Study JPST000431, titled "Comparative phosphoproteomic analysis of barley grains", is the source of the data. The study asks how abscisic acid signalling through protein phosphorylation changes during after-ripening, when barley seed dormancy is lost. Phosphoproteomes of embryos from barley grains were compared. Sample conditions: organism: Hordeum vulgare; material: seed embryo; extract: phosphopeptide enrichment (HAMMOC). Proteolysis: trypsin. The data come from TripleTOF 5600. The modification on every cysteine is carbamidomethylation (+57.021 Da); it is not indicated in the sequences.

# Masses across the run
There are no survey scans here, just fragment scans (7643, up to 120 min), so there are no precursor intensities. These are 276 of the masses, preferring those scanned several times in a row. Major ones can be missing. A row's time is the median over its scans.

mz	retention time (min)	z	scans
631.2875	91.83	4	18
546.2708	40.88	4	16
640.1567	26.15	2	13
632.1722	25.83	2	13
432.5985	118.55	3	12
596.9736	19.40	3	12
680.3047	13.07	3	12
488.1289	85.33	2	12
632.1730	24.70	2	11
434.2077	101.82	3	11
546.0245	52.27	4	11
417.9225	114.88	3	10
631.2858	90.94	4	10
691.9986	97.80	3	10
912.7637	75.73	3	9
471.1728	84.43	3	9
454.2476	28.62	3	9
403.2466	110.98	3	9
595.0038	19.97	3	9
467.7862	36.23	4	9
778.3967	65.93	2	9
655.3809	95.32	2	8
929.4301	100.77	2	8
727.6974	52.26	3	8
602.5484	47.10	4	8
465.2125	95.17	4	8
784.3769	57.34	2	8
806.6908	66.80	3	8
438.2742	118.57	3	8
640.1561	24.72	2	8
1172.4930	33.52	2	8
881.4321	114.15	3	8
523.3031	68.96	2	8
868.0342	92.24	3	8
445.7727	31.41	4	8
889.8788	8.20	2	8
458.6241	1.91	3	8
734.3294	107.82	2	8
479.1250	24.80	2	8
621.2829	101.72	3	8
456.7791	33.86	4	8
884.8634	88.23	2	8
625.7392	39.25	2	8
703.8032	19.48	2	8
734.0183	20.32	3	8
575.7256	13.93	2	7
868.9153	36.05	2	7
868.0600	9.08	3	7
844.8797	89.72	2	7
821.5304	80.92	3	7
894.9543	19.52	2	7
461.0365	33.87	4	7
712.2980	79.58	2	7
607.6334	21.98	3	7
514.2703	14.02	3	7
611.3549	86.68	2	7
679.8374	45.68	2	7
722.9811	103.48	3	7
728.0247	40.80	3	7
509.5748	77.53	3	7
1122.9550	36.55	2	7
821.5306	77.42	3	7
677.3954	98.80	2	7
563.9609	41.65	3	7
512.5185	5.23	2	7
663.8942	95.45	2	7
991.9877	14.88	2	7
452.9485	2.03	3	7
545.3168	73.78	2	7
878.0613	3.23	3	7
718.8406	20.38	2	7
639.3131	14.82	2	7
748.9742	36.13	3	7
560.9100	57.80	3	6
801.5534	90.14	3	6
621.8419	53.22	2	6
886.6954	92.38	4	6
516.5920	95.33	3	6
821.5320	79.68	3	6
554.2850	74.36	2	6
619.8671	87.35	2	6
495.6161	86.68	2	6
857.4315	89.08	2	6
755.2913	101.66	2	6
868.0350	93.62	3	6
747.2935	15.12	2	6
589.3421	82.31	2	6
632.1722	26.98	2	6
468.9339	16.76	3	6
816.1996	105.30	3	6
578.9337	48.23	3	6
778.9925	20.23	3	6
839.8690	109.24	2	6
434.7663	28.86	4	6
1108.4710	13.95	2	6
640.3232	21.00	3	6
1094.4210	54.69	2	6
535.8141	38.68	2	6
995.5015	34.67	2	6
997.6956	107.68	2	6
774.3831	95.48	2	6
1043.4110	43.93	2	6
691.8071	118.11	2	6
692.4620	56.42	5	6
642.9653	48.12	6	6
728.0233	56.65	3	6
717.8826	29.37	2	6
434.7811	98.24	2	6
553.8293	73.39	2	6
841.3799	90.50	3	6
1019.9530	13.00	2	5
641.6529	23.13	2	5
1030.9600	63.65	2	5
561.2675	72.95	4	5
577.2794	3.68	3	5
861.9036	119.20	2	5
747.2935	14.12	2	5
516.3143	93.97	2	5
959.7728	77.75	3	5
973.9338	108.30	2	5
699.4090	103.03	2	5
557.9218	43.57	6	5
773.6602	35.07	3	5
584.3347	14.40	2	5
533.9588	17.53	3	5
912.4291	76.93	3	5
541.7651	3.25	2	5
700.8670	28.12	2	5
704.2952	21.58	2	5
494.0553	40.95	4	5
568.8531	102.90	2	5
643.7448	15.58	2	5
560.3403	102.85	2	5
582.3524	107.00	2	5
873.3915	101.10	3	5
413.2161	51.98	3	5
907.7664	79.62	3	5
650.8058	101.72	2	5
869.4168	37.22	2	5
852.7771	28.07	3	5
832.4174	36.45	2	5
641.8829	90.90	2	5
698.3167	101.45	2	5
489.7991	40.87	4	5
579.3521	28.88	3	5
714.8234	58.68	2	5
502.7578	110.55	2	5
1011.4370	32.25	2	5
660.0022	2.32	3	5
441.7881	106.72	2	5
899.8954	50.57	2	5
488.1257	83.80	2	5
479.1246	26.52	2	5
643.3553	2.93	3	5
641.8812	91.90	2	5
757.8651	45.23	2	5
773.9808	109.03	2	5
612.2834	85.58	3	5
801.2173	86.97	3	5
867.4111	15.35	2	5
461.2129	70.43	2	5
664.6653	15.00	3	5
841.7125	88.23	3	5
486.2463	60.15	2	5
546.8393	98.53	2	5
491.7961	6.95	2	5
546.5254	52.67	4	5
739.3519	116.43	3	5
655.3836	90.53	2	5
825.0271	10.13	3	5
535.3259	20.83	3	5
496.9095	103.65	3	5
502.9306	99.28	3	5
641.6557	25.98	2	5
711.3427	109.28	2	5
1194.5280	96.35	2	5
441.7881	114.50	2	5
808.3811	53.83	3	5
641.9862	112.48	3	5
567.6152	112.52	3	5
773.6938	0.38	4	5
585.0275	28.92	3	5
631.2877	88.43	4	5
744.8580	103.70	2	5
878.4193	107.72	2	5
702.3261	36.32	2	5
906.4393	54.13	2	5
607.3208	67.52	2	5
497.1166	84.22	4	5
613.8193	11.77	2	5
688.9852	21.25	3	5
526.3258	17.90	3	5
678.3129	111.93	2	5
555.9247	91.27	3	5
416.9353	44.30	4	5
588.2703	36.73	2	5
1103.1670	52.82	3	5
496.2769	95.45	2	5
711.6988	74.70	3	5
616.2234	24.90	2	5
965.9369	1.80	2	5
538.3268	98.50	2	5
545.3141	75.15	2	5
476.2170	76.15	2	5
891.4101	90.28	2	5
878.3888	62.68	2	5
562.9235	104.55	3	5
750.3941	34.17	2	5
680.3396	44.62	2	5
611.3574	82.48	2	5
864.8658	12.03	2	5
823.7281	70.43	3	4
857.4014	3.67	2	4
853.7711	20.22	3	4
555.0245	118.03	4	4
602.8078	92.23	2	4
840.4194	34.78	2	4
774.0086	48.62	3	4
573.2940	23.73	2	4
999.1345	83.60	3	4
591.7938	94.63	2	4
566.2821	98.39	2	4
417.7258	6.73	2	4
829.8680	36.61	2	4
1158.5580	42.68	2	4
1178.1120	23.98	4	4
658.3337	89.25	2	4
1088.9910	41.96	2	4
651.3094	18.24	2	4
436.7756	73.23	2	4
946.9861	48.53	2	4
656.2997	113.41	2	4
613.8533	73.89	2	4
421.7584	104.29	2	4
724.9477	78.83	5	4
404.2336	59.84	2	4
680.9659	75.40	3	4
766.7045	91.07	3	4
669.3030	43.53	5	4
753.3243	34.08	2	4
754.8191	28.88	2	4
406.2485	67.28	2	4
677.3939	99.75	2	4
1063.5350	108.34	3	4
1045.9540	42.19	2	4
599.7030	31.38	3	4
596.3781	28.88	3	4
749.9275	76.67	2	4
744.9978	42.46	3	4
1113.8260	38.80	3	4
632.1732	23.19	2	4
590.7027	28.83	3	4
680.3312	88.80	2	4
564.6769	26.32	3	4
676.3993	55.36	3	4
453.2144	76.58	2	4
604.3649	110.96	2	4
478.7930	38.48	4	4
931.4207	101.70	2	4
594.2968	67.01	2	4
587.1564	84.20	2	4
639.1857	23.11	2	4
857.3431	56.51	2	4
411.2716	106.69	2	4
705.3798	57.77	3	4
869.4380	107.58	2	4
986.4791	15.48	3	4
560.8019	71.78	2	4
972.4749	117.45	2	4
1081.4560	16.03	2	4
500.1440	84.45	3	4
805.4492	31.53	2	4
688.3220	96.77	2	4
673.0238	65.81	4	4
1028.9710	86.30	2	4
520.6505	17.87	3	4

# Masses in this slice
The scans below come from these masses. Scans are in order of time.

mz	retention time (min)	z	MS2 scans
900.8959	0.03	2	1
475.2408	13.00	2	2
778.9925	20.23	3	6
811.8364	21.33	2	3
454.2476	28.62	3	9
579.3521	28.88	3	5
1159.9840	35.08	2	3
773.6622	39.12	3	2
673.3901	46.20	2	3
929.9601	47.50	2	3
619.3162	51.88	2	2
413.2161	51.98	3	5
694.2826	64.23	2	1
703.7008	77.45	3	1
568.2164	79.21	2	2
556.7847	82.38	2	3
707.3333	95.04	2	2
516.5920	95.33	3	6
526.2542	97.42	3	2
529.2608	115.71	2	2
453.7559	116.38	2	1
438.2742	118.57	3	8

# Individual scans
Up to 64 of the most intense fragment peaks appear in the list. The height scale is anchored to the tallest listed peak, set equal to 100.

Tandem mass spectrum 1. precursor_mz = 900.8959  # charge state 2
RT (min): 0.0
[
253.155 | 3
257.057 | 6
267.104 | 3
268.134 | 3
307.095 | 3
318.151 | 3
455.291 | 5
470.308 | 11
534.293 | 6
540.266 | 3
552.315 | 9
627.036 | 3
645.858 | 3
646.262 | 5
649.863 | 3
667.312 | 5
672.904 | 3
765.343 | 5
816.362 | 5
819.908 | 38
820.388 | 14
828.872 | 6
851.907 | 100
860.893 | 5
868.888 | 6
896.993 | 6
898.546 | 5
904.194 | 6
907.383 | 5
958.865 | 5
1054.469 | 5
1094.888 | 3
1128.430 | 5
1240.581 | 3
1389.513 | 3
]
Fragment assignments: no ion series assigned
Interpretation: unassigned

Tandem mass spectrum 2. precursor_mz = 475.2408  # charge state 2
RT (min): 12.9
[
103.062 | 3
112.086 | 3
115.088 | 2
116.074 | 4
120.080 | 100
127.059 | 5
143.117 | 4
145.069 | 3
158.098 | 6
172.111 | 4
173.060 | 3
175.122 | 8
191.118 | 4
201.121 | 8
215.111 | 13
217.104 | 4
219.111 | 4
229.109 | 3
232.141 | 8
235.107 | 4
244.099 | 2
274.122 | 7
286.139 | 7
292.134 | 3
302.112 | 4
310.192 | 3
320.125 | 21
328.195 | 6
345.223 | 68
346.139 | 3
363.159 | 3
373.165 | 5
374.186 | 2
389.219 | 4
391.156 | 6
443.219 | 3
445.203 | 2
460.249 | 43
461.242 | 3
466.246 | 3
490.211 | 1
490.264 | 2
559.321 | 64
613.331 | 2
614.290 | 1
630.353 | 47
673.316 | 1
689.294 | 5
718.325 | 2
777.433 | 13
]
Fragment assignments: 175.122 -> y_1+ +R, 232.141 -> y_2+ +G, 345.223 -> y_3+ +I, 460.249 -> y_4+ +D, 559.321 -> y_5+ +V, 630.353 -> y_6+ +A, 777.433 -> y_7+ +F, 389.219 -> y_7++, 320.125 -> b_3+ +GDF, 391.156 -> b_4+ +A, 215.111 -> y_2-NH3+, 328.195 -> y_3-NH3+, 443.219 -> y_4-NH3+, 613.331 -> y_6-NH3+, 302.112 -> b_3-H2O+, 292.134 -> a_3+, 191.118 -> int. FA-CO, 219.111 -> int. FA, 286.139 -> int. AVD, 112.086 -> immonium R-NH3, 120.080 -> immonium F
Interpretation: GDFAVDIGR
Certainty: confident, 99%

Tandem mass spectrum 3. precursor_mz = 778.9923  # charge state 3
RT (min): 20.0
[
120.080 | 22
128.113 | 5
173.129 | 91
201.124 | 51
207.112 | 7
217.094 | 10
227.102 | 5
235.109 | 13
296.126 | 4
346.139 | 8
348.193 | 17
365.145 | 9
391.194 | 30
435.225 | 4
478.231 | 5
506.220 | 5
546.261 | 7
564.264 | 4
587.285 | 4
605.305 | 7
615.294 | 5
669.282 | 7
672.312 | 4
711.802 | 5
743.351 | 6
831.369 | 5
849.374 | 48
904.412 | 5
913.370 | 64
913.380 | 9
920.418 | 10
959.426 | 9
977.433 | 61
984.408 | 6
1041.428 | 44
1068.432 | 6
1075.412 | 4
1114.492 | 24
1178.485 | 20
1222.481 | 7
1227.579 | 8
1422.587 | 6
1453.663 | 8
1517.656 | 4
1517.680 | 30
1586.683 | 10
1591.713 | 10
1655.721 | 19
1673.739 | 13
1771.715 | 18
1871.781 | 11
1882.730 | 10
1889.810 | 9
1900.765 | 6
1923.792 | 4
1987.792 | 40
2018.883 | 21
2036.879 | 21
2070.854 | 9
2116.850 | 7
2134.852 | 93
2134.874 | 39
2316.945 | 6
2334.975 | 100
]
Fragment assignments: 391.194 -> y_3+ +SER, 506.220 -> y_4+ +D, 669.282 -> y_5+ +Y, 913.370 -> y_7+ +PM[+15.9949], 984.408 -> y_8+ +A, 1041.428 -> y_9+ +G, 1178.485 -> y_10+ +H, 1517.680 -> y_13+ +PEL, 1771.715 -> y_15+ +SS[+79.9663], 1900.765 -> y_16+ +E, 1987.792 -> y_17+ +S, 2134.852 -> y_18+ +F, 201.124 -> b_2+ +TV, 348.193 -> b_3+ +F, 435.225 -> b_4+ +S, 564.264 -> b_5+ +E, 1422.587 -> b_13+, 711.802 -> b_13++, 849.374 -> y_7-CH4SO+, 920.418 -> y_8-CH4SO+, 977.433 -> y_9-CH4SO+, 1114.492 -> y_10-CH4SO+, 1227.579 -> y_11-CH4SO+, 1586.683 -> y_14-H3PO4+, 1673.739 -> y_15-H3PO4+, 1882.730 -> y_16-H2O+, 1889.810 -> y_17-H3PO4+, 1923.792 -> y_17-CH4SO+, 2036.879 -> y_18-H3PO4+, 2070.854 -> y_18-CH4SO+, 2116.850 -> y_18-H2O+, 546.261 -> b_5-H2O+, 173.129 -> a_2+, 2334.975 -> p+, 207.112 -> int. FS-CO, 227.102 -> int. PE, 235.109 -> int. FS, 605.305 -> int. PELHGA, 120.080 -> immonium F
Interpretation: TVFSESS[+79.9663]PELHGAPM[+15.9949]YDSER
Certainty: probable, 85%
Also possible: TVFSES[+79.9663]SPELHGAPM[+15.9949]YDSER - unlikely, 10%

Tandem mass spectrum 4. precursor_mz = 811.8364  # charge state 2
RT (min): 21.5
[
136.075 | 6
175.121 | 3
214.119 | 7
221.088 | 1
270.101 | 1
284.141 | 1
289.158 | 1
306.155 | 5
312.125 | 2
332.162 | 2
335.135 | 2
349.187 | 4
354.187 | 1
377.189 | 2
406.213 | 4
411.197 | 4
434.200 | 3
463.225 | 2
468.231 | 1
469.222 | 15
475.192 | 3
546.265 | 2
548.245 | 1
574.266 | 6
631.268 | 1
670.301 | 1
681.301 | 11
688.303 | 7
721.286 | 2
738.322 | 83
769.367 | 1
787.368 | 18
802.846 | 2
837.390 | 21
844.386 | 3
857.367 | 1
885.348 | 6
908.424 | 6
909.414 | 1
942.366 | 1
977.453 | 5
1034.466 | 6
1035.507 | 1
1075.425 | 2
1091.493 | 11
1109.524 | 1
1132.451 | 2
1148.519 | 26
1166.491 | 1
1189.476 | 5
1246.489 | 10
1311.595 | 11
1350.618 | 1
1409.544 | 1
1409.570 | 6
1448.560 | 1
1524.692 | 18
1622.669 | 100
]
Fragment assignments: 175.121 -> y_1+ +R, 306.155 -> y_2+ +M, 469.222 -> y_3+ +Y, 681.301 -> y_5+ +PD, 738.322 -> y_6+ +G, 837.390 -> y_7+ +V, 908.424 -> y_8+ +A, 1075.425 -> y_9+ +S[+79.9663], 1132.451 -> y_10+ +G, 1189.476 -> y_11+ +G, 1246.489 -> y_12+ +G, 1409.544 -> y_13+ +Y, 214.119 -> b_3+ +GGV, 377.189 -> b_4+ +Y, 434.200 -> b_5+ +G, 548.245 -> b_7+ +GG, 885.348 -> b_10+ +S[+79.9663]AV, 942.366 -> b_11+ +G, 1448.560 -> b_15+, 721.286 -> y_6-NH3+, 977.453 -> y_9-H3PO4+, 1034.466 -> y_10-H3PO4+, 1091.493 -> y_11-H3PO4+, 1148.519 -> y_12-H3PO4+, 1311.595 -> y_13-H3PO4+, 688.303 -> b_9-H3PO4+, 787.368 -> b_10-H3PO4+, 844.386 -> b_11-H3PO4+, 349.187 -> a_4+, 802.846 -> p-H2O++, 1622.669 -> p+, 335.135 -> int. YGGG, 136.075 -> immonium Y
Interpretation: GGVYGGGS[+79.9663]AVGPDYMR
Certainty: confident, 99%

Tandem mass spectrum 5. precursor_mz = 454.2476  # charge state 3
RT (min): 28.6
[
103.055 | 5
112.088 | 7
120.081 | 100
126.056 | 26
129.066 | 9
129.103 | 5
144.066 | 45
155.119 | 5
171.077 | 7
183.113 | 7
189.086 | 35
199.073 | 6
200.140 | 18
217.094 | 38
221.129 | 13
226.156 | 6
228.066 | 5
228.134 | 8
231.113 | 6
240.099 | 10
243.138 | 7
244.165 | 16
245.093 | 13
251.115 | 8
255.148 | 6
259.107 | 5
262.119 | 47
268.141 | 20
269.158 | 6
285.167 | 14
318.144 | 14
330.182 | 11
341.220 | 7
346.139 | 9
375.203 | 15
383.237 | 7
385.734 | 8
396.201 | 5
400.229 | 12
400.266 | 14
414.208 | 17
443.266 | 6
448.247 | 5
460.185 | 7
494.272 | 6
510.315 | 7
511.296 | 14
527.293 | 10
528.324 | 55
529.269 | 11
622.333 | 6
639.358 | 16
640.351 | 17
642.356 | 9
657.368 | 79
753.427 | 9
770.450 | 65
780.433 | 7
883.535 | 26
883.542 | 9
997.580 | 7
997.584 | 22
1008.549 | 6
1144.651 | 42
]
Fragment assignments: 244.165 -> y_2+ +PK, 400.266 -> y_3+ +R, 528.324 -> y_4+ +Q, 657.368 -> y_5+ +E, 770.450 -> y_6+ +L, 385.734 -> y_6++, 883.535 -> y_7+ +L, 997.580 -> y_8+ +N, 1144.651 -> y_9+ +F, 129.103 -> y_1-H2O+, 226.156 -> y_2-H2O+, 383.237 -> y_3-NH3+, 510.315 -> y_4-H2O+, 511.296 -> y_4-NH3+, 639.358 -> y_5-H2O+, 753.427 -> y_6-NH3+, 199.073 -> b_2-H2O+, 346.139 -> b_3-H2O+, 460.185 -> b_4-H2O+, 189.086 -> a_2+, 448.247 -> p-H2O+++, 200.140 -> int. NL-CO, 228.134 -> int. NL, 262.119 -> int. FN, 285.167 -> int. QR, 341.220 -> int. NLL, 375.203 -> int. FNL, 396.201 -> int. EQR-H2O, 414.208 -> int. EQR, 527.293 -> int. LEQR, 112.088 -> immonium R-NH3, 120.081 -> immonium F
Interpretation: DTFNLLEQRPK
Certainty: confident, 99%

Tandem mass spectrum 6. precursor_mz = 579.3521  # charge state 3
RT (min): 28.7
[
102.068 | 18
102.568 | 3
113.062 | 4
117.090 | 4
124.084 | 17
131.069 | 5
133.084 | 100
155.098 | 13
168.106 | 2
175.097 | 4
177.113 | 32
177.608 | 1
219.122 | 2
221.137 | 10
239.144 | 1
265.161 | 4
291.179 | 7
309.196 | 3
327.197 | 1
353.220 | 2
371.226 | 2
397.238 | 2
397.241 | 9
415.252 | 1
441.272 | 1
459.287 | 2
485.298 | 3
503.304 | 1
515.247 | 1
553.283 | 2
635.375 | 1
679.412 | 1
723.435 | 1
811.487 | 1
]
Fragment assignments: no ion series assigned
Interpretation: no peptide assigned

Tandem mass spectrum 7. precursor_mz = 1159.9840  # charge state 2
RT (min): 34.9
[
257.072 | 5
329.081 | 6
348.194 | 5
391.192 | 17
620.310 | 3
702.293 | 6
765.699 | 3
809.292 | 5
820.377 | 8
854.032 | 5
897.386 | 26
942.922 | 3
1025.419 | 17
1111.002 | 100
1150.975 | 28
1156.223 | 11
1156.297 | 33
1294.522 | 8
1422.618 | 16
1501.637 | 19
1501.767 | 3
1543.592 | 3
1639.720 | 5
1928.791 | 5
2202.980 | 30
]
Fragment assignments: 391.192 -> y_3+ +SER, 897.386 -> y_7+, 1025.419 -> y_9+ +GA, 348.194 -> b_3+ +TVF, 1294.522 -> b_11+, 1422.618 -> b_13+ +GA, 1928.791 -> b_17+, 1501.637 -> b_14-H2O+, 1111.002 -> p-H3PO4++, 1150.975 -> p-H2O++
Interpretation: TVFSESS[+79.9663]PELHGAPMYDSER
Certainty: unlikely, 35%
Also possible: TVFSES[+79.9663]SPELHGAPMYDSER - unlikely, 15%; TVFS[+79.9663]ESSPELHGAPMYDSER - unlikely, 10%

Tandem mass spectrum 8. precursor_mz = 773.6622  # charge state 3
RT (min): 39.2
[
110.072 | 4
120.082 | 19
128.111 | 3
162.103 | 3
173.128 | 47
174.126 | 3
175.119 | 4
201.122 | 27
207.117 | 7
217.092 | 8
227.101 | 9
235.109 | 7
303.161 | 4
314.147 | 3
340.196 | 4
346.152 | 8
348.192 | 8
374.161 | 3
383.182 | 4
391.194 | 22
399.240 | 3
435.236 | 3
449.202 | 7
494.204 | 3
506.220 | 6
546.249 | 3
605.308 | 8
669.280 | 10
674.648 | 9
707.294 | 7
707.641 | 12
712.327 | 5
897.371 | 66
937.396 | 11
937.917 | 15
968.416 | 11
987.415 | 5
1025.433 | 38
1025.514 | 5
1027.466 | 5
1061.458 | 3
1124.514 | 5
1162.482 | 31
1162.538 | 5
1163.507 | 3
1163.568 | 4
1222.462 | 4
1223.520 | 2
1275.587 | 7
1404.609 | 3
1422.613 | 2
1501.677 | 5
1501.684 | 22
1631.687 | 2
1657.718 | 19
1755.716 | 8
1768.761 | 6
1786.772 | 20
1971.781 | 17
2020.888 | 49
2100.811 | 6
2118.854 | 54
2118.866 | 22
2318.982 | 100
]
Against scan 3, this peptide measures about 15.99 Da lighter. Shared peaks include that scan's b_2+, b_3+, b_13+, y_3+, y_4+ and y_5+. Moved by the same mass: scan 3's y_7+ to 897.371, y_8+ to 968.416, y_9+ to 1025.433, y_10+ to 1162.482, y_13+ to 1501.677.
Fragment assignments: 175.119 -> y_1+ +R, 391.194 -> y_3+ +SE, 506.220 -> y_4+ +D, 669.280 -> y_5+ +Y, 897.371 -> y_7+ +PM, 968.416 -> y_8+ +A, 1025.433 -> y_9+ +G, 1162.482 -> y_10+ +H, 1275.587 -> y_11+ +L, 1404.609 -> y_12+ +E, 1501.677 -> y_13+ +P, 1755.716 -> y_15+ +SS[+79.9663], 1971.781 -> y_17+ +SE, 2118.854 -> y_18+ +F, 201.122 -> b_2+ +TV, 348.192 -> b_3+ +F, 1422.613 -> b_13+, 374.161 -> y_3-NH3+, 1657.718 -> y_15-H3PO4+, 1786.772 -> y_16-H3PO4+, 937.396 -> y_17-H3PO4++, 2020.888 -> y_18-H3PO4+, 2100.811 -> y_18-H2O+, 546.249 -> b_5-H2O+, 173.128 -> a_2+, 227.101 -> int. PE, 235.109 -> int. FS, 605.308 -> int. PELHGA, 110.072 -> immonium H, 120.082 -> immonium F
Interpretation: TVFSESS[+79.9663]PELHGAPMYDSER
Certainty: possible, 60%
Also possible: TVFSES[+79.9663]SPELHGAPMYDSER - unlikely, 30%; TVFS[+79.9663]ESSPELHGAPMYDSER - unlikely, 5%

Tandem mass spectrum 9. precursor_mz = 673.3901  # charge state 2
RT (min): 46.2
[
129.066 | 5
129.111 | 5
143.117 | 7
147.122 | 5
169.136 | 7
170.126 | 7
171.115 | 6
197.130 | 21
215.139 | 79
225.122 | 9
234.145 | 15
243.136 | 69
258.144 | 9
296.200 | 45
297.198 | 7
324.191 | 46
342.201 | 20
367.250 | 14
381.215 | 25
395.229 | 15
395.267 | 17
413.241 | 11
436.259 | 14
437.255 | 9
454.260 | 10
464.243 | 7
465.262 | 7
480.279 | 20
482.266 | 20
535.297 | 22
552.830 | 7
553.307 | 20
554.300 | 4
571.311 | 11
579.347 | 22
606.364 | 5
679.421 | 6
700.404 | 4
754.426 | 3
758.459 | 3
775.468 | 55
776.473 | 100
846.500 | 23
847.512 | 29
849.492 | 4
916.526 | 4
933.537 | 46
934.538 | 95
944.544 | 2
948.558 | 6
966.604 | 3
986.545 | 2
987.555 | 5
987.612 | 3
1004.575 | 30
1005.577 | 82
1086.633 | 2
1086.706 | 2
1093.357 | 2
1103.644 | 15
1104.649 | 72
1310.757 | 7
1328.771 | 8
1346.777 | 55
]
Fragment assignments: 234.145 -> y_2+ +SK, 381.215 -> y_3+ +F, 480.279 -> y_4+ +V, 579.347 -> y_5+ +V, 775.468 -> y_7+ +PV, 846.500 -> y_8+ +A, 933.537 -> y_9+ +S, 1004.575 -> y_10+ +A, 1103.644 -> y_11+ +V, 243.136 -> b_2+ +EI, 342.201 -> b_3+ +V, 413.241 -> b_4+ +A, 571.311 -> b_6+ +SA, 758.459 -> y_7-NH3+, 916.526 -> y_9-NH3+, 987.555 -> y_10-NH3+, 1086.633 -> y_11-NH3+, 225.122 -> b_2-H2O+, 324.191 -> b_3-H2O+, 395.229 -> b_4-H2O+, 482.266 -> b_5-H2O+, 553.307 -> b_6-H2O+, 215.139 -> a_2+, 197.130 -> int. PV, 258.144 -> int. VAS, 395.267 -> int. PVVV
Interpretation: EIVASAPVVVFSK
Certainty: confident, 99%

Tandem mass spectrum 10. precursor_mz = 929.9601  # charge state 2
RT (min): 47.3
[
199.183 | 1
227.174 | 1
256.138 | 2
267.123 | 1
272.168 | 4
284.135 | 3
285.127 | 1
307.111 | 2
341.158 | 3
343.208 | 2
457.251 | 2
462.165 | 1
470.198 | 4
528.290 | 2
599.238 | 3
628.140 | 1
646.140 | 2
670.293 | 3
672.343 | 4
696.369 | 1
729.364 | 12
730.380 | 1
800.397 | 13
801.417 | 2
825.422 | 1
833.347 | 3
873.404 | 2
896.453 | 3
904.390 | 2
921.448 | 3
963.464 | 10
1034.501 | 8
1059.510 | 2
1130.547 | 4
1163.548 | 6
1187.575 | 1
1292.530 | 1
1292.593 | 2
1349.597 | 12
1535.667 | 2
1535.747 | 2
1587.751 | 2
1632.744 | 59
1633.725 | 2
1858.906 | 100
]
Fragment assignments: 272.168 -> y_2+ +PR, 343.208 -> y_3+ +A, 457.251 -> y_4+ +N, 528.290 -> y_5+ +A, 672.343 -> y_7+ +GS, 729.364 -> y_8+ +G, 800.397 -> y_9+ +A, 963.464 -> y_10+ +Y, 1034.501 -> y_11+ +A, 1163.548 -> y_12+ +E, 1292.593 -> y_13+ +E, 1349.597 -> y_14+ +G, 1535.667 -> y_15+ +W, 1632.744 -> y_16+ +P, 873.404 -> y_17++ +L, 227.174 -> b_2+ +IL, 696.369 -> b_6+, 825.422 -> b_7+ +E, 896.453 -> b_8+ +A, 1059.510 -> b_9+ +Y, 1130.547 -> b_10+ +A, 1187.575 -> b_11+ +G, 1587.751 -> b_16+, 199.183 -> a_2+, 921.448 -> p-NH3++, 1858.906 -> p+, 341.158 -> int. PWG
Interpretation: ILPWGEEAYAGGSANAPR
Certainty: confident, 99%

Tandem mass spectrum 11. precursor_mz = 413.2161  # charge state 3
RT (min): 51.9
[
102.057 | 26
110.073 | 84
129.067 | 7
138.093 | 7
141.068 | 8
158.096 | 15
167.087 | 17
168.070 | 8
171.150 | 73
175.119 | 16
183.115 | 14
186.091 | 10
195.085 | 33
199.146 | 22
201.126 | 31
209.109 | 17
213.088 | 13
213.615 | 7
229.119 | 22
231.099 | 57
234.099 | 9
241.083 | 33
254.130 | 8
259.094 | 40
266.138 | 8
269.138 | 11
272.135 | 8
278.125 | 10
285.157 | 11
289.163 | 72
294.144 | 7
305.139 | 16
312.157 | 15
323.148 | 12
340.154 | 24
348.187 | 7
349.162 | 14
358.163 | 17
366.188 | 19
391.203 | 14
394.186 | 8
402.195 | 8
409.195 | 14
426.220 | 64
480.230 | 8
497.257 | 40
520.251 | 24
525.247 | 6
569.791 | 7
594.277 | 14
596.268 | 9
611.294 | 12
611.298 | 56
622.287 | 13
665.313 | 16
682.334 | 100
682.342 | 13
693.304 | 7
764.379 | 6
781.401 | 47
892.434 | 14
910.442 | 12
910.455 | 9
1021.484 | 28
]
Fragment assignments: 175.119 -> y_1+ +R, 289.163 -> y_3+ +GG, 426.220 -> y_4+ +H, 213.615 -> y_4++, 497.257 -> y_5+ +A, 611.298 -> y_6+ +N, 682.334 -> y_7+ +A, 781.401 -> y_8+ +V, 391.203 -> y_8++, 910.455 -> y_9+ +E, 520.251 -> y_10++ +E, 569.791 -> y_11++ +V, 199.146 -> b_2+ +VV, 272.135 -> y_3-NH3+, 409.195 -> y_4-NH3+, 480.230 -> y_5-NH3+, 594.277 -> y_6-NH3+, 665.313 -> y_7-NH3+, 764.379 -> y_8-NH3+, 892.434 -> y_9-H2O+, 1021.484 -> y_10-H2O+, 171.150 -> a_2+, 201.126 -> int. VE-CO, 229.119 -> int. VE, 231.099 -> int. EE-CO, 241.083 -> int. EE-H2O, 259.094 -> int. EE, 285.157 -> int. VAN, 323.148 -> int. NAH, 358.163 -> int. VEE, 394.186 -> int. ANAH, 110.073 -> immonium H
Interpretation: VVEEVANAHGGR
Certainty: confident, 99%

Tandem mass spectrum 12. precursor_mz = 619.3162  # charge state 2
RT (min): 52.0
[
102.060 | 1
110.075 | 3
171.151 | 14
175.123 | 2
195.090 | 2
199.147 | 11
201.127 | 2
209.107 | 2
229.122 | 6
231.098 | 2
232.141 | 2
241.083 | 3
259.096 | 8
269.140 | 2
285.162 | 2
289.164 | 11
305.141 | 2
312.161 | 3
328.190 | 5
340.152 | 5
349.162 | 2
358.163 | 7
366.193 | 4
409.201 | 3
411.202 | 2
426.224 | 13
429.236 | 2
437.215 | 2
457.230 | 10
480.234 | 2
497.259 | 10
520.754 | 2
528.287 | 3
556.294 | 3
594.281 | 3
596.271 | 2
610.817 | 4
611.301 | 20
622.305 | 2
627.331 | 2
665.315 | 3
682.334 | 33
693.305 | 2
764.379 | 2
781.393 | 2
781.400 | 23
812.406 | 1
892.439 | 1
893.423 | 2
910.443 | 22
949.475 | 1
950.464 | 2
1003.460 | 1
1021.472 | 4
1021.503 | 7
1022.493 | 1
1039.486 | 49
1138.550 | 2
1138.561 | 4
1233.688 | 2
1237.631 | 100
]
The same neutral mass as scan 11, in a different charge state and at about the same time. Shared peaks include scan 11's b_2+, y_3+, y_4+, y_5+, y_6+, y_7+, y_8+ and y_9+.
Fragment assignments: 232.141 -> y_2+ +GR, 289.164 -> y_3+ +G, 426.224 -> y_4+ +H, 497.259 -> y_5+ +A, 611.301 -> y_6+ +N, 682.334 -> y_7+ +A, 781.400 -> y_8+ +V, 910.443 -> y_9+ +E, 1039.486 -> y_10+ +E, 1138.561 -> y_11+ +V, 199.147 -> b_2+ +VV, 328.190 -> b_3+ +E, 457.230 -> b_4+ +E, 556.294 -> b_5+ +V, 627.331 -> b_6+ +A, 812.406 -> b_8+ +NA, 949.475 -> b_9+ +H, 409.201 -> y_4-NH3+, 480.234 -> y_5-NH3+, 594.281 -> y_6-NH3+, 665.315 -> y_7-NH3+, 764.379 -> y_8-NH3+, 892.439 -> y_9-H2O+, 893.423 -> y_9-NH3+, 1021.472 -> y_10-H2O+, 171.151 -> a_2+, 429.236 -> a_4+, 610.817 -> p-NH3++, 1237.631 -> p+, 195.090 -> int. HG, 340.152 -> int. VEE-H2O, 358.163 -> int. VEE
Interpretation: VVEEVANAHGGR
Certainty: confident, 99%

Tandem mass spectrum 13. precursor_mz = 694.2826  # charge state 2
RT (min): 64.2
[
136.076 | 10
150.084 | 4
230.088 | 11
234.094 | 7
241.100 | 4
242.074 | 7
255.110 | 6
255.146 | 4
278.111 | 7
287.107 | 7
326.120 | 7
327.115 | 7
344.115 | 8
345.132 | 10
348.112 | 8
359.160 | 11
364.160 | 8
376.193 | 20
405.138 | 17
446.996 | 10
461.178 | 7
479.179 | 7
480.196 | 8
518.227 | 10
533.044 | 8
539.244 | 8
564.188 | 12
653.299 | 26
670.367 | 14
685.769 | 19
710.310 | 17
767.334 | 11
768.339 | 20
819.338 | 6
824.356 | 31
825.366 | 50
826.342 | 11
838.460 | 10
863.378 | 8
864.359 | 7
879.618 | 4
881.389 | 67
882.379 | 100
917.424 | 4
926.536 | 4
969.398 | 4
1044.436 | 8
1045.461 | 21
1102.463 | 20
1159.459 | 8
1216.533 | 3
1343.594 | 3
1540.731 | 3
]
Fragment assignments: 376.193 -> y_4+, 539.244 -> y_5+ +Y, 653.299 -> y_7+ +GG, 710.310 -> y_8+ +G, 767.334 -> y_9+ +G, 824.356 -> y_10+ +G, 881.389 -> y_11+ +G, 1044.436 -> y_12+ +Y, 344.115 -> b_5+, 564.188 -> b_7+ +YG, 359.160 -> y_4-NH3+, 863.378 -> y_11-H2O+, 864.359 -> y_11-NH3+, 685.769 -> p-NH3++, 278.111 -> int. GGY, 136.076 -> immonium Y
Interpretation: DGGGGYGGGGGGYGGSR
Certainty: probable, 90%

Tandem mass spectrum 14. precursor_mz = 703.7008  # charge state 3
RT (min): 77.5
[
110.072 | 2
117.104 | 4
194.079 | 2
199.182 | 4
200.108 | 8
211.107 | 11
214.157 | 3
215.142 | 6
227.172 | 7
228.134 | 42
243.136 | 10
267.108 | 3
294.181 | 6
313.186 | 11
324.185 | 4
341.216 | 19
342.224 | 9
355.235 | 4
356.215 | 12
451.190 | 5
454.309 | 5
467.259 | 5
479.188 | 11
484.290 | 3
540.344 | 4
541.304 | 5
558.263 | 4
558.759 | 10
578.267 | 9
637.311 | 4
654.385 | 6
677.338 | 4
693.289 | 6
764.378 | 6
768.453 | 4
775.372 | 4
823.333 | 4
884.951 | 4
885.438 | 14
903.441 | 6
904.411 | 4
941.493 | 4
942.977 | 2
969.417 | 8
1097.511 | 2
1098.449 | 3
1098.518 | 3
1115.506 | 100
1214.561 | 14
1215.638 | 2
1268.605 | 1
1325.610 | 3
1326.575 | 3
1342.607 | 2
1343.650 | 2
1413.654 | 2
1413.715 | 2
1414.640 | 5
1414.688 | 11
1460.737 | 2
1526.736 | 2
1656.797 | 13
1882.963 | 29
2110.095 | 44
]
Fragment assignments: 294.181 -> y_2+ +FK, 637.311 -> y_5+ +VDE, 1115.506 -> y_9+, 558.263 -> y_9++, 1214.561 -> y_10+ +V, 1342.607 -> y_11+ +Q, 1413.654 -> y_12+ +A, 1526.736 -> y_13+ +I, 884.951 -> y_15++ +LE, 941.493 -> y_16++ +L, 228.134 -> b_2+ +VQ, 341.216 -> b_3+ +L, 454.309 -> b_4+ +L, 1097.511 -> y_9-H2O+, 1325.610 -> y_11-NH3+, 211.107 -> b_2-NH3+, 324.185 -> b_3-NH3+, 199.182 -> int. LL-CO, 227.172 -> int. LL, 267.108 -> int. EH, 313.186 -> int. IAQ, 355.235 -> int. QLL, 356.215 -> int. LLE, 479.188 -> int. PDEH, 110.072 -> immonium H
Interpretation: VQLLEIAQVPDEHVDEFK
Certainty: confident, 99%

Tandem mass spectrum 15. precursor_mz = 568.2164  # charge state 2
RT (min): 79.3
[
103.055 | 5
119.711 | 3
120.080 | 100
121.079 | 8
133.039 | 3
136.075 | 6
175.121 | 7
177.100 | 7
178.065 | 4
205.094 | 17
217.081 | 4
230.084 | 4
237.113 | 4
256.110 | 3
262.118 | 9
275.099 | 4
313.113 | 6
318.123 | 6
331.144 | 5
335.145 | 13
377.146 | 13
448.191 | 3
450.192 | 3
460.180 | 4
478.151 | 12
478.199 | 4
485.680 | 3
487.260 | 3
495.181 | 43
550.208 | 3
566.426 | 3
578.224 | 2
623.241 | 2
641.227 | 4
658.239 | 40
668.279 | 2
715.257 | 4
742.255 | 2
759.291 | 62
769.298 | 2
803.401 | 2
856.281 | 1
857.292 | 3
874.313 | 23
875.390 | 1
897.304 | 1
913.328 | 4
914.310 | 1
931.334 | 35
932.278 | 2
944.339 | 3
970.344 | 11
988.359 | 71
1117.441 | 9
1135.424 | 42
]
Fragment assignments: 175.121 -> y_1+ +R, 335.145 -> y_2+ +C, 495.181 -> y_3+ +C, 658.239 -> y_4+ +Y, 759.291 -> y_5+ +T, 874.313 -> y_6+ +D, 931.334 -> y_7+ +G, 988.359 -> y_8+ +G, 205.094 -> b_2+ +FG, 262.118 -> b_3+ +G, 377.146 -> b_4+ +D, 478.199 -> b_5+ +T, 318.123 -> y_2-NH3+, 478.151 -> y_3-NH3+, 641.227 -> y_4-NH3+, 742.255 -> y_5-NH3+, 857.292 -> y_6-NH3+, 913.328 -> y_7-H2O+, 914.310 -> y_7-NH3+, 970.344 -> y_8-H2O+, 485.680 -> y_8-H2O++, 460.180 -> b_5-H2O+, 623.241 -> b_6-H2O+, 177.100 -> a_2+, 1135.424 -> p+, 217.081 -> int. DT, 120.080 -> immonium F, 136.075 -> immonium Y
Interpretation: FGGDTYCCR
Certainty: confident, 99%

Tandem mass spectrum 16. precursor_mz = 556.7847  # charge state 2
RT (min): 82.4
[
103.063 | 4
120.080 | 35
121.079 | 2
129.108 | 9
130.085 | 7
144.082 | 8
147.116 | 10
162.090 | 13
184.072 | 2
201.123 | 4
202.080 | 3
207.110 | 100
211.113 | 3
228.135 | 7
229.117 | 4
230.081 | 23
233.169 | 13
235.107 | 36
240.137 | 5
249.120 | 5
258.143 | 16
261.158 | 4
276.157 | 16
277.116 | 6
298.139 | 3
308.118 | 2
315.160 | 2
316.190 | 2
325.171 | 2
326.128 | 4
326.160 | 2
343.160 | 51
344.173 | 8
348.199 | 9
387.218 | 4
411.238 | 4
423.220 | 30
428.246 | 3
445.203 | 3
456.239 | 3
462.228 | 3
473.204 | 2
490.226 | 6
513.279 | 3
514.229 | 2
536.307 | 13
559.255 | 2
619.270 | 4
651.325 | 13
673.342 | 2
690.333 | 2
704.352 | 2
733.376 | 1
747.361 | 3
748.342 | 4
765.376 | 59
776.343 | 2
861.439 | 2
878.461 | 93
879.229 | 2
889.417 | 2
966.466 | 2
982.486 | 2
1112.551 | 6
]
Fragment assignments: 147.116 -> y_1+ +K, 765.376 -> y_6+, 878.461 -> y_7+ +I, 235.107 -> b_2+ +FS, 348.199 -> b_3+ +I, 704.352 -> b_6+ +LQD, 966.466 -> b_8+ +DF, 130.085 -> y_1-NH3+, 747.361 -> y_6-H2O+, 748.342 -> y_6-NH3+, 861.439 -> y_7-NH3+, 207.110 -> a_2+, 201.123 -> int. SI, 120.080 -> immonium F
Interpretation: FSILQDDFK
Certainty: likely, 70%

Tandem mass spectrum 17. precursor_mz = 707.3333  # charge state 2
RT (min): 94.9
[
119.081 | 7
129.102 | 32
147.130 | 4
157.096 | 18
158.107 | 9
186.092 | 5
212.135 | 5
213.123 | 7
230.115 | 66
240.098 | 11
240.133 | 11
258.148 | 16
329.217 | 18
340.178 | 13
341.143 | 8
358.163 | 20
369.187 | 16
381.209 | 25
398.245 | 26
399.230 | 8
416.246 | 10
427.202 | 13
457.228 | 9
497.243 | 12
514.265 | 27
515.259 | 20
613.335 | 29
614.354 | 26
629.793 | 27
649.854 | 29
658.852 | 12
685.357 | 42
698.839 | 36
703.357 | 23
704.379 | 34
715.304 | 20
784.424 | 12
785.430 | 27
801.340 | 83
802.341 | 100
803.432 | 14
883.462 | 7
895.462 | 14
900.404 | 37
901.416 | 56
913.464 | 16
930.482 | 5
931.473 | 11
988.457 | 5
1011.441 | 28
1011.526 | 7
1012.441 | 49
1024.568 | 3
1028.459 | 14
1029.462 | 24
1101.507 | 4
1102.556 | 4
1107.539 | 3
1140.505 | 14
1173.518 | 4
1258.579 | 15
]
Fragment assignments: 427.202 -> y_3+ +S[+79.9663]LK, 801.340 -> y_7+, 900.404 -> y_8+ +V, 1028.459 -> y_9+ +Q, 157.096 -> b_2+ +GV, 258.148 -> b_3+ +T, 514.265 -> b_5+ +QQ, 613.335 -> b_6+ +V, 329.217 -> y_3-H3PO4+, 416.246 -> y_4-H3PO4+, 703.357 -> y_7-H3PO4+, 930.482 -> y_9-H3PO4+, 1011.441 -> y_9-NH3+, 240.133 -> b_3-H2O+, 497.243 -> b_5-NH3+, 129.102 -> a_2+
Interpretation: GVTQQVSAESS[+79.9663]LK
Certainty: probable, 85%
Also possible: GVTQQVSAES[+79.9663]SLK - unlikely, 10%

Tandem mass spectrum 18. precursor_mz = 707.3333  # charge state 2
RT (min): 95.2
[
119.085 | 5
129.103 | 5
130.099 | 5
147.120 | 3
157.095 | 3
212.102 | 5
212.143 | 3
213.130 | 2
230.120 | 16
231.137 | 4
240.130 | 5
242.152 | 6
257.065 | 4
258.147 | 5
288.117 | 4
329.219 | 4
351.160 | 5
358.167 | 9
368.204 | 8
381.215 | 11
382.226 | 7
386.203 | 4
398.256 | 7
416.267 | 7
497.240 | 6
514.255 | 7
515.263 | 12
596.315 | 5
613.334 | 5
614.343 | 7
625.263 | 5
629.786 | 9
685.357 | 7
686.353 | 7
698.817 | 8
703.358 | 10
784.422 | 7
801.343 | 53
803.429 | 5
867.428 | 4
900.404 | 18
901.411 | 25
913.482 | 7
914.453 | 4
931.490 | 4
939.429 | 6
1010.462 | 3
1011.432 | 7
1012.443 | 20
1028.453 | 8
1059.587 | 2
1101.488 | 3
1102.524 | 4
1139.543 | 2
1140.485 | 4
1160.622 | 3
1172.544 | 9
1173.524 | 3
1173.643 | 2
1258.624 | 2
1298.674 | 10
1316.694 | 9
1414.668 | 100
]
The same precursor as scan 17 and at about the same time. Shared peaks include that scan's b_2+, b_3+, b_5+, b_6+, y_7+, y_8+ and y_9+.
Fragment assignments: 801.343 -> y_7+, 900.404 -> y_8+ +V, 1028.453 -> y_9+ +Q, 157.095 -> b_2+ +GV, 258.147 -> b_3+ +T, 386.203 -> b_4+ +Q, 514.255 -> b_5+ +Q, 613.334 -> b_6+ +V, 329.219 -> y_3-H3PO4+, 625.263 -> y_5-H2O+, 703.358 -> y_7-H3PO4+, 1010.462 -> y_9-H2O+, 1011.432 -> y_9-NH3+, 240.130 -> b_3-H2O+, 497.240 -> b_5-NH3+, 596.315 -> b_6-NH3+, 129.103 -> a_2+, 698.817 -> p-NH3++, 288.117 -> int. SAE
Interpretation: GVTQQVSAESS[+79.9663]LK
Certainty: probable, 85%
Also possible: GVTQQVSAES[+79.9663]SLK - unlikely, 10%

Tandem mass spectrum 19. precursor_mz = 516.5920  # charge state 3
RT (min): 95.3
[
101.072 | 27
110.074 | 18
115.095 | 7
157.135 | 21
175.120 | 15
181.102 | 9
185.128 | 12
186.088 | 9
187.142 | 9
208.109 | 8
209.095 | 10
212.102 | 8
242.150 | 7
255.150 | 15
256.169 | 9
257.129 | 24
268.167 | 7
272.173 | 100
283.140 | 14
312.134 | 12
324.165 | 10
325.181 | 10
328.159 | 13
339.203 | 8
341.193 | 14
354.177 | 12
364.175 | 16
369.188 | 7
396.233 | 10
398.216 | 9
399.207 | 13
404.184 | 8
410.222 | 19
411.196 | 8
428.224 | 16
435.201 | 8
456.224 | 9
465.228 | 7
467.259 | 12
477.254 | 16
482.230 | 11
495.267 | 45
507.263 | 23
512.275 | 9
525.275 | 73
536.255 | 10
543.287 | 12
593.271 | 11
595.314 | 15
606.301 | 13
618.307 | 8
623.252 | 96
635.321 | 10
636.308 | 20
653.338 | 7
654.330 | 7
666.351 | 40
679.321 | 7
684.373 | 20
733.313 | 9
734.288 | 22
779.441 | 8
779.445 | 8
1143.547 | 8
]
Fragment assignments: 175.120 -> y_1+ +R, 272.173 -> y_2+ +P, 623.252 -> y_5+ +PSS[+79.9663], 312.134 -> y_5++, 618.307 -> y_11++, 185.128 -> b_2+ +LA, 256.169 -> b_3+ +A, 512.275 -> b_6+ +GQA, 684.373 -> b_8+ +AT, 255.150 -> y_2-NH3+, 341.193 -> y_3-H3PO4+, 428.224 -> y_4-H3PO4+, 525.275 -> y_5-H3PO4+, 653.338 -> y_6-H3PO4+, 733.313 -> y_6-H2O+, 734.288 -> y_6-NH3+, 495.267 -> b_6-NH3+, 666.351 -> b_8-H2O+, 779.441 -> b_9-H2O+, 157.135 -> a_2+, 186.088 -> int. GQ, 242.150 -> int. IQ, 339.203 -> int. IQP, 101.072 -> immonium Q
Interpretation: LAAGQAATIQPSS[+79.9663]PR
Certainty: probable, 95%

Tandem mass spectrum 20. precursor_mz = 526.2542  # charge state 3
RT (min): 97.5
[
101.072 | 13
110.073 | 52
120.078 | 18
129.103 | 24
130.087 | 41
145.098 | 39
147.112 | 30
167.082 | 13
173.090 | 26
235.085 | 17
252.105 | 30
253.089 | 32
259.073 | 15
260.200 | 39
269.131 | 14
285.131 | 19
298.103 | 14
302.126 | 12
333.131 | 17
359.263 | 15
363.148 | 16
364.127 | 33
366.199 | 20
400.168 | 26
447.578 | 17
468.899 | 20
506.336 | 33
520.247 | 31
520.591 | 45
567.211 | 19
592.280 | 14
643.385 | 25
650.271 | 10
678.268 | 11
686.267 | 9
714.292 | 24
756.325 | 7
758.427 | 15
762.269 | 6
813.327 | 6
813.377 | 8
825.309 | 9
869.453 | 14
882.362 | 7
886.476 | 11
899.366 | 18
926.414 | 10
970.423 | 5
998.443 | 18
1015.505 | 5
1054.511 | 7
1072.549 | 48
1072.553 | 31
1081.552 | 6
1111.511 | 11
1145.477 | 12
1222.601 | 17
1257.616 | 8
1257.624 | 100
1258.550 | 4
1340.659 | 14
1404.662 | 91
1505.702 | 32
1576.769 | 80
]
Fragment assignments: 147.112 -> y_1+ +K, 260.200 -> y_2+ +L, 359.263 -> y_3+ +V, 506.336 -> y_4+ +F, 643.385 -> y_5+ +H, 758.427 -> y_6+ +D, 886.476 -> y_7+ +Q, 1015.505 -> y_8+ +E, 1072.549 -> y_9+ +G, 1257.624 -> y_11+ +GQ, 1404.662 -> y_12+ +M[+15.9949], 1505.702 -> y_13+ +T, 173.090 -> b_2+ +AT, 129.103 -> y_1-H2O+, 130.087 -> y_1-NH3+, 869.453 -> y_7-NH3+, 1054.511 -> y_9-H2O+, 592.280 -> y_10-NH3++, 1340.659 -> y_12-CH4SO+, 650.271 -> b_12-H2O++, 145.098 -> a_2+, 520.247 -> p-H2O+++, 101.072 -> immonium Q, 110.073 -> immonium H
Interpretation: ATM[+15.9949]GQGEQDHFVLK
Certainty: confident, 99%

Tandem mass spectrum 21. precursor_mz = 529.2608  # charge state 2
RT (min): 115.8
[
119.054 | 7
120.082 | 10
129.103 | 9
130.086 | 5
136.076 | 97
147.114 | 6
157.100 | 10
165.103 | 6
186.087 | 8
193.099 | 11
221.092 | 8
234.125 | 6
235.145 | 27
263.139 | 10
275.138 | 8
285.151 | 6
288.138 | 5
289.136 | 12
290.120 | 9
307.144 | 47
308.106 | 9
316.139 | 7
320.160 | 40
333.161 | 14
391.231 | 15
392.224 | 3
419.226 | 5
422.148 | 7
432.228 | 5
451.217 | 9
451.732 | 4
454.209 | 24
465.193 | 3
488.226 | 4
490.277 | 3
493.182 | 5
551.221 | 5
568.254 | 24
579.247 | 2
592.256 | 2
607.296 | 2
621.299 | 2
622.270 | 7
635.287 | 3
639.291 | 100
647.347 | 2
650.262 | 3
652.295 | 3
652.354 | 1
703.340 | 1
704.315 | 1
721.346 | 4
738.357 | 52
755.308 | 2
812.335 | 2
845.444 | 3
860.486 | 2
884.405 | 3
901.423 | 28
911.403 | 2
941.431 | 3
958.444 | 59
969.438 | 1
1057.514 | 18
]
Fragment assignments: 147.114 -> y_1+ +K, 307.144 -> y_2+ +C, 454.209 -> y_3+ +F, 568.254 -> y_4+ +N, 639.291 -> y_5+ +A, 738.357 -> y_6+ +V, 901.423 -> y_7+ +Y, 451.217 -> y_7++, 958.444 -> y_8+ +G, 157.100 -> b_2+ +VG, 320.160 -> b_3+ +Y, 419.226 -> b_4+ +V, 911.403 -> b_8+, 130.086 -> y_1-NH3+, 290.120 -> y_2-NH3+, 551.221 -> y_4-NH3+, 622.270 -> y_5-NH3+, 721.346 -> y_6-NH3+, 884.405 -> y_7-NH3+, 941.431 -> y_8-NH3+, 129.103 -> a_2+, 391.231 -> a_4+, 1057.514 -> p+, 186.087 -> int. AN, 221.092 -> int. GY, 235.145 -> int. YV-CO, 263.139 -> int. YV, 308.106 -> int. FC, 422.148 -> int. NFC, 493.182 -> int. ANFC, 120.082 -> immonium F, 136.076 -> immonium Y
Interpretation: VGYVANFCK
Certainty: confident, 99%

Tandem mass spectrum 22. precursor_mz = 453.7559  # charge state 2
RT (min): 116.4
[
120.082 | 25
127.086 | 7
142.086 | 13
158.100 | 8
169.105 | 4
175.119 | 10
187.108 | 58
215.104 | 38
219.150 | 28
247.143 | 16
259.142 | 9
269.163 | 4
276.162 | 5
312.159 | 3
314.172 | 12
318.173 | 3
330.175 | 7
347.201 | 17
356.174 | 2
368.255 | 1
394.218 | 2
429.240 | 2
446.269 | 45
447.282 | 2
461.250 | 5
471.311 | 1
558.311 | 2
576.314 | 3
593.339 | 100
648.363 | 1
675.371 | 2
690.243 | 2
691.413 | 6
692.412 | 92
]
Fragment assignments: 175.119 -> y_1+ +R, 593.339 -> y_5+, 692.412 -> y_6+ +V, 215.104 -> b_2+ +DV, 314.172 -> b_3+ +V, 576.314 -> y_5-NH3+, 187.108 -> a_2+, 120.082 -> immonium F
Interpretation: DVVSFLAR
Certainty: possible, 60%
Also possible: DVVFSLAR - unlikely, 10%

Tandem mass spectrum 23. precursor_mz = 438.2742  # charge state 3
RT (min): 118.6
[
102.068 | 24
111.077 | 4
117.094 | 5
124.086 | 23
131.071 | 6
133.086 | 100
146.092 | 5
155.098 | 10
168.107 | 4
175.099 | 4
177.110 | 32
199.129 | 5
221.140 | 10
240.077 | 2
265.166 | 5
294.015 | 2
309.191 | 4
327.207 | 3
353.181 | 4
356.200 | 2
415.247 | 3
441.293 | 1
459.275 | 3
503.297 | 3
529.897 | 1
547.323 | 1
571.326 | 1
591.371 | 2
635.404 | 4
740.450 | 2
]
Fragment assignments: no ion series assigned
Interpretation: unknown

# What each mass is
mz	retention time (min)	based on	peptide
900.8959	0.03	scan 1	unknown
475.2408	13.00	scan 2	GDFAVDIGR
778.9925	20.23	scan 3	TVFSESS[+79.9663]PELHGAPM[+15.9949]YDSER (site uncertain)
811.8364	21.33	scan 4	GGVYGGGS[+79.9663]AVGPDYMR
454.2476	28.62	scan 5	DTFNLLEQRPK
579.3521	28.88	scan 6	likely an ethoxylated polymer, in a series with steps of C2H4O
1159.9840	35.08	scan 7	TVFSESS[+79.9663]PELHGAPMYDSER (only a guess)
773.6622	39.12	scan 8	TVFSESS[+79.9663]PELHGAPMYDSER (site uncertain)
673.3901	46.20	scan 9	EIVASAPVVVFSK
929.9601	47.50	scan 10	ILPWGEEAYAGGSANAPR
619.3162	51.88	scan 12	VVEEVANAHGGR
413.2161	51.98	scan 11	VVEEVANAHGGR
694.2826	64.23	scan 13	DGGGGYGGGGGGYGGSR
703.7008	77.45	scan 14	VQLLEIAQVPDEHVDEFK
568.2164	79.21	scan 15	FGGDTYCCR
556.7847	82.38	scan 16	FSILQDDFK (uncertain)
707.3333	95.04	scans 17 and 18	GVTQQVSAESS[+79.9663]LK (site uncertain)
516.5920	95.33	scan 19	LAAGQAATIQPSS[+79.9663]PR
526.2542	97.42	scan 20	ATM[+15.9949]GQGEQDHFVLK
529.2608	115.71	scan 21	VGYVANFCK
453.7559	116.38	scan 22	DVVSFLAR (uncertain)
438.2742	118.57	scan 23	unknown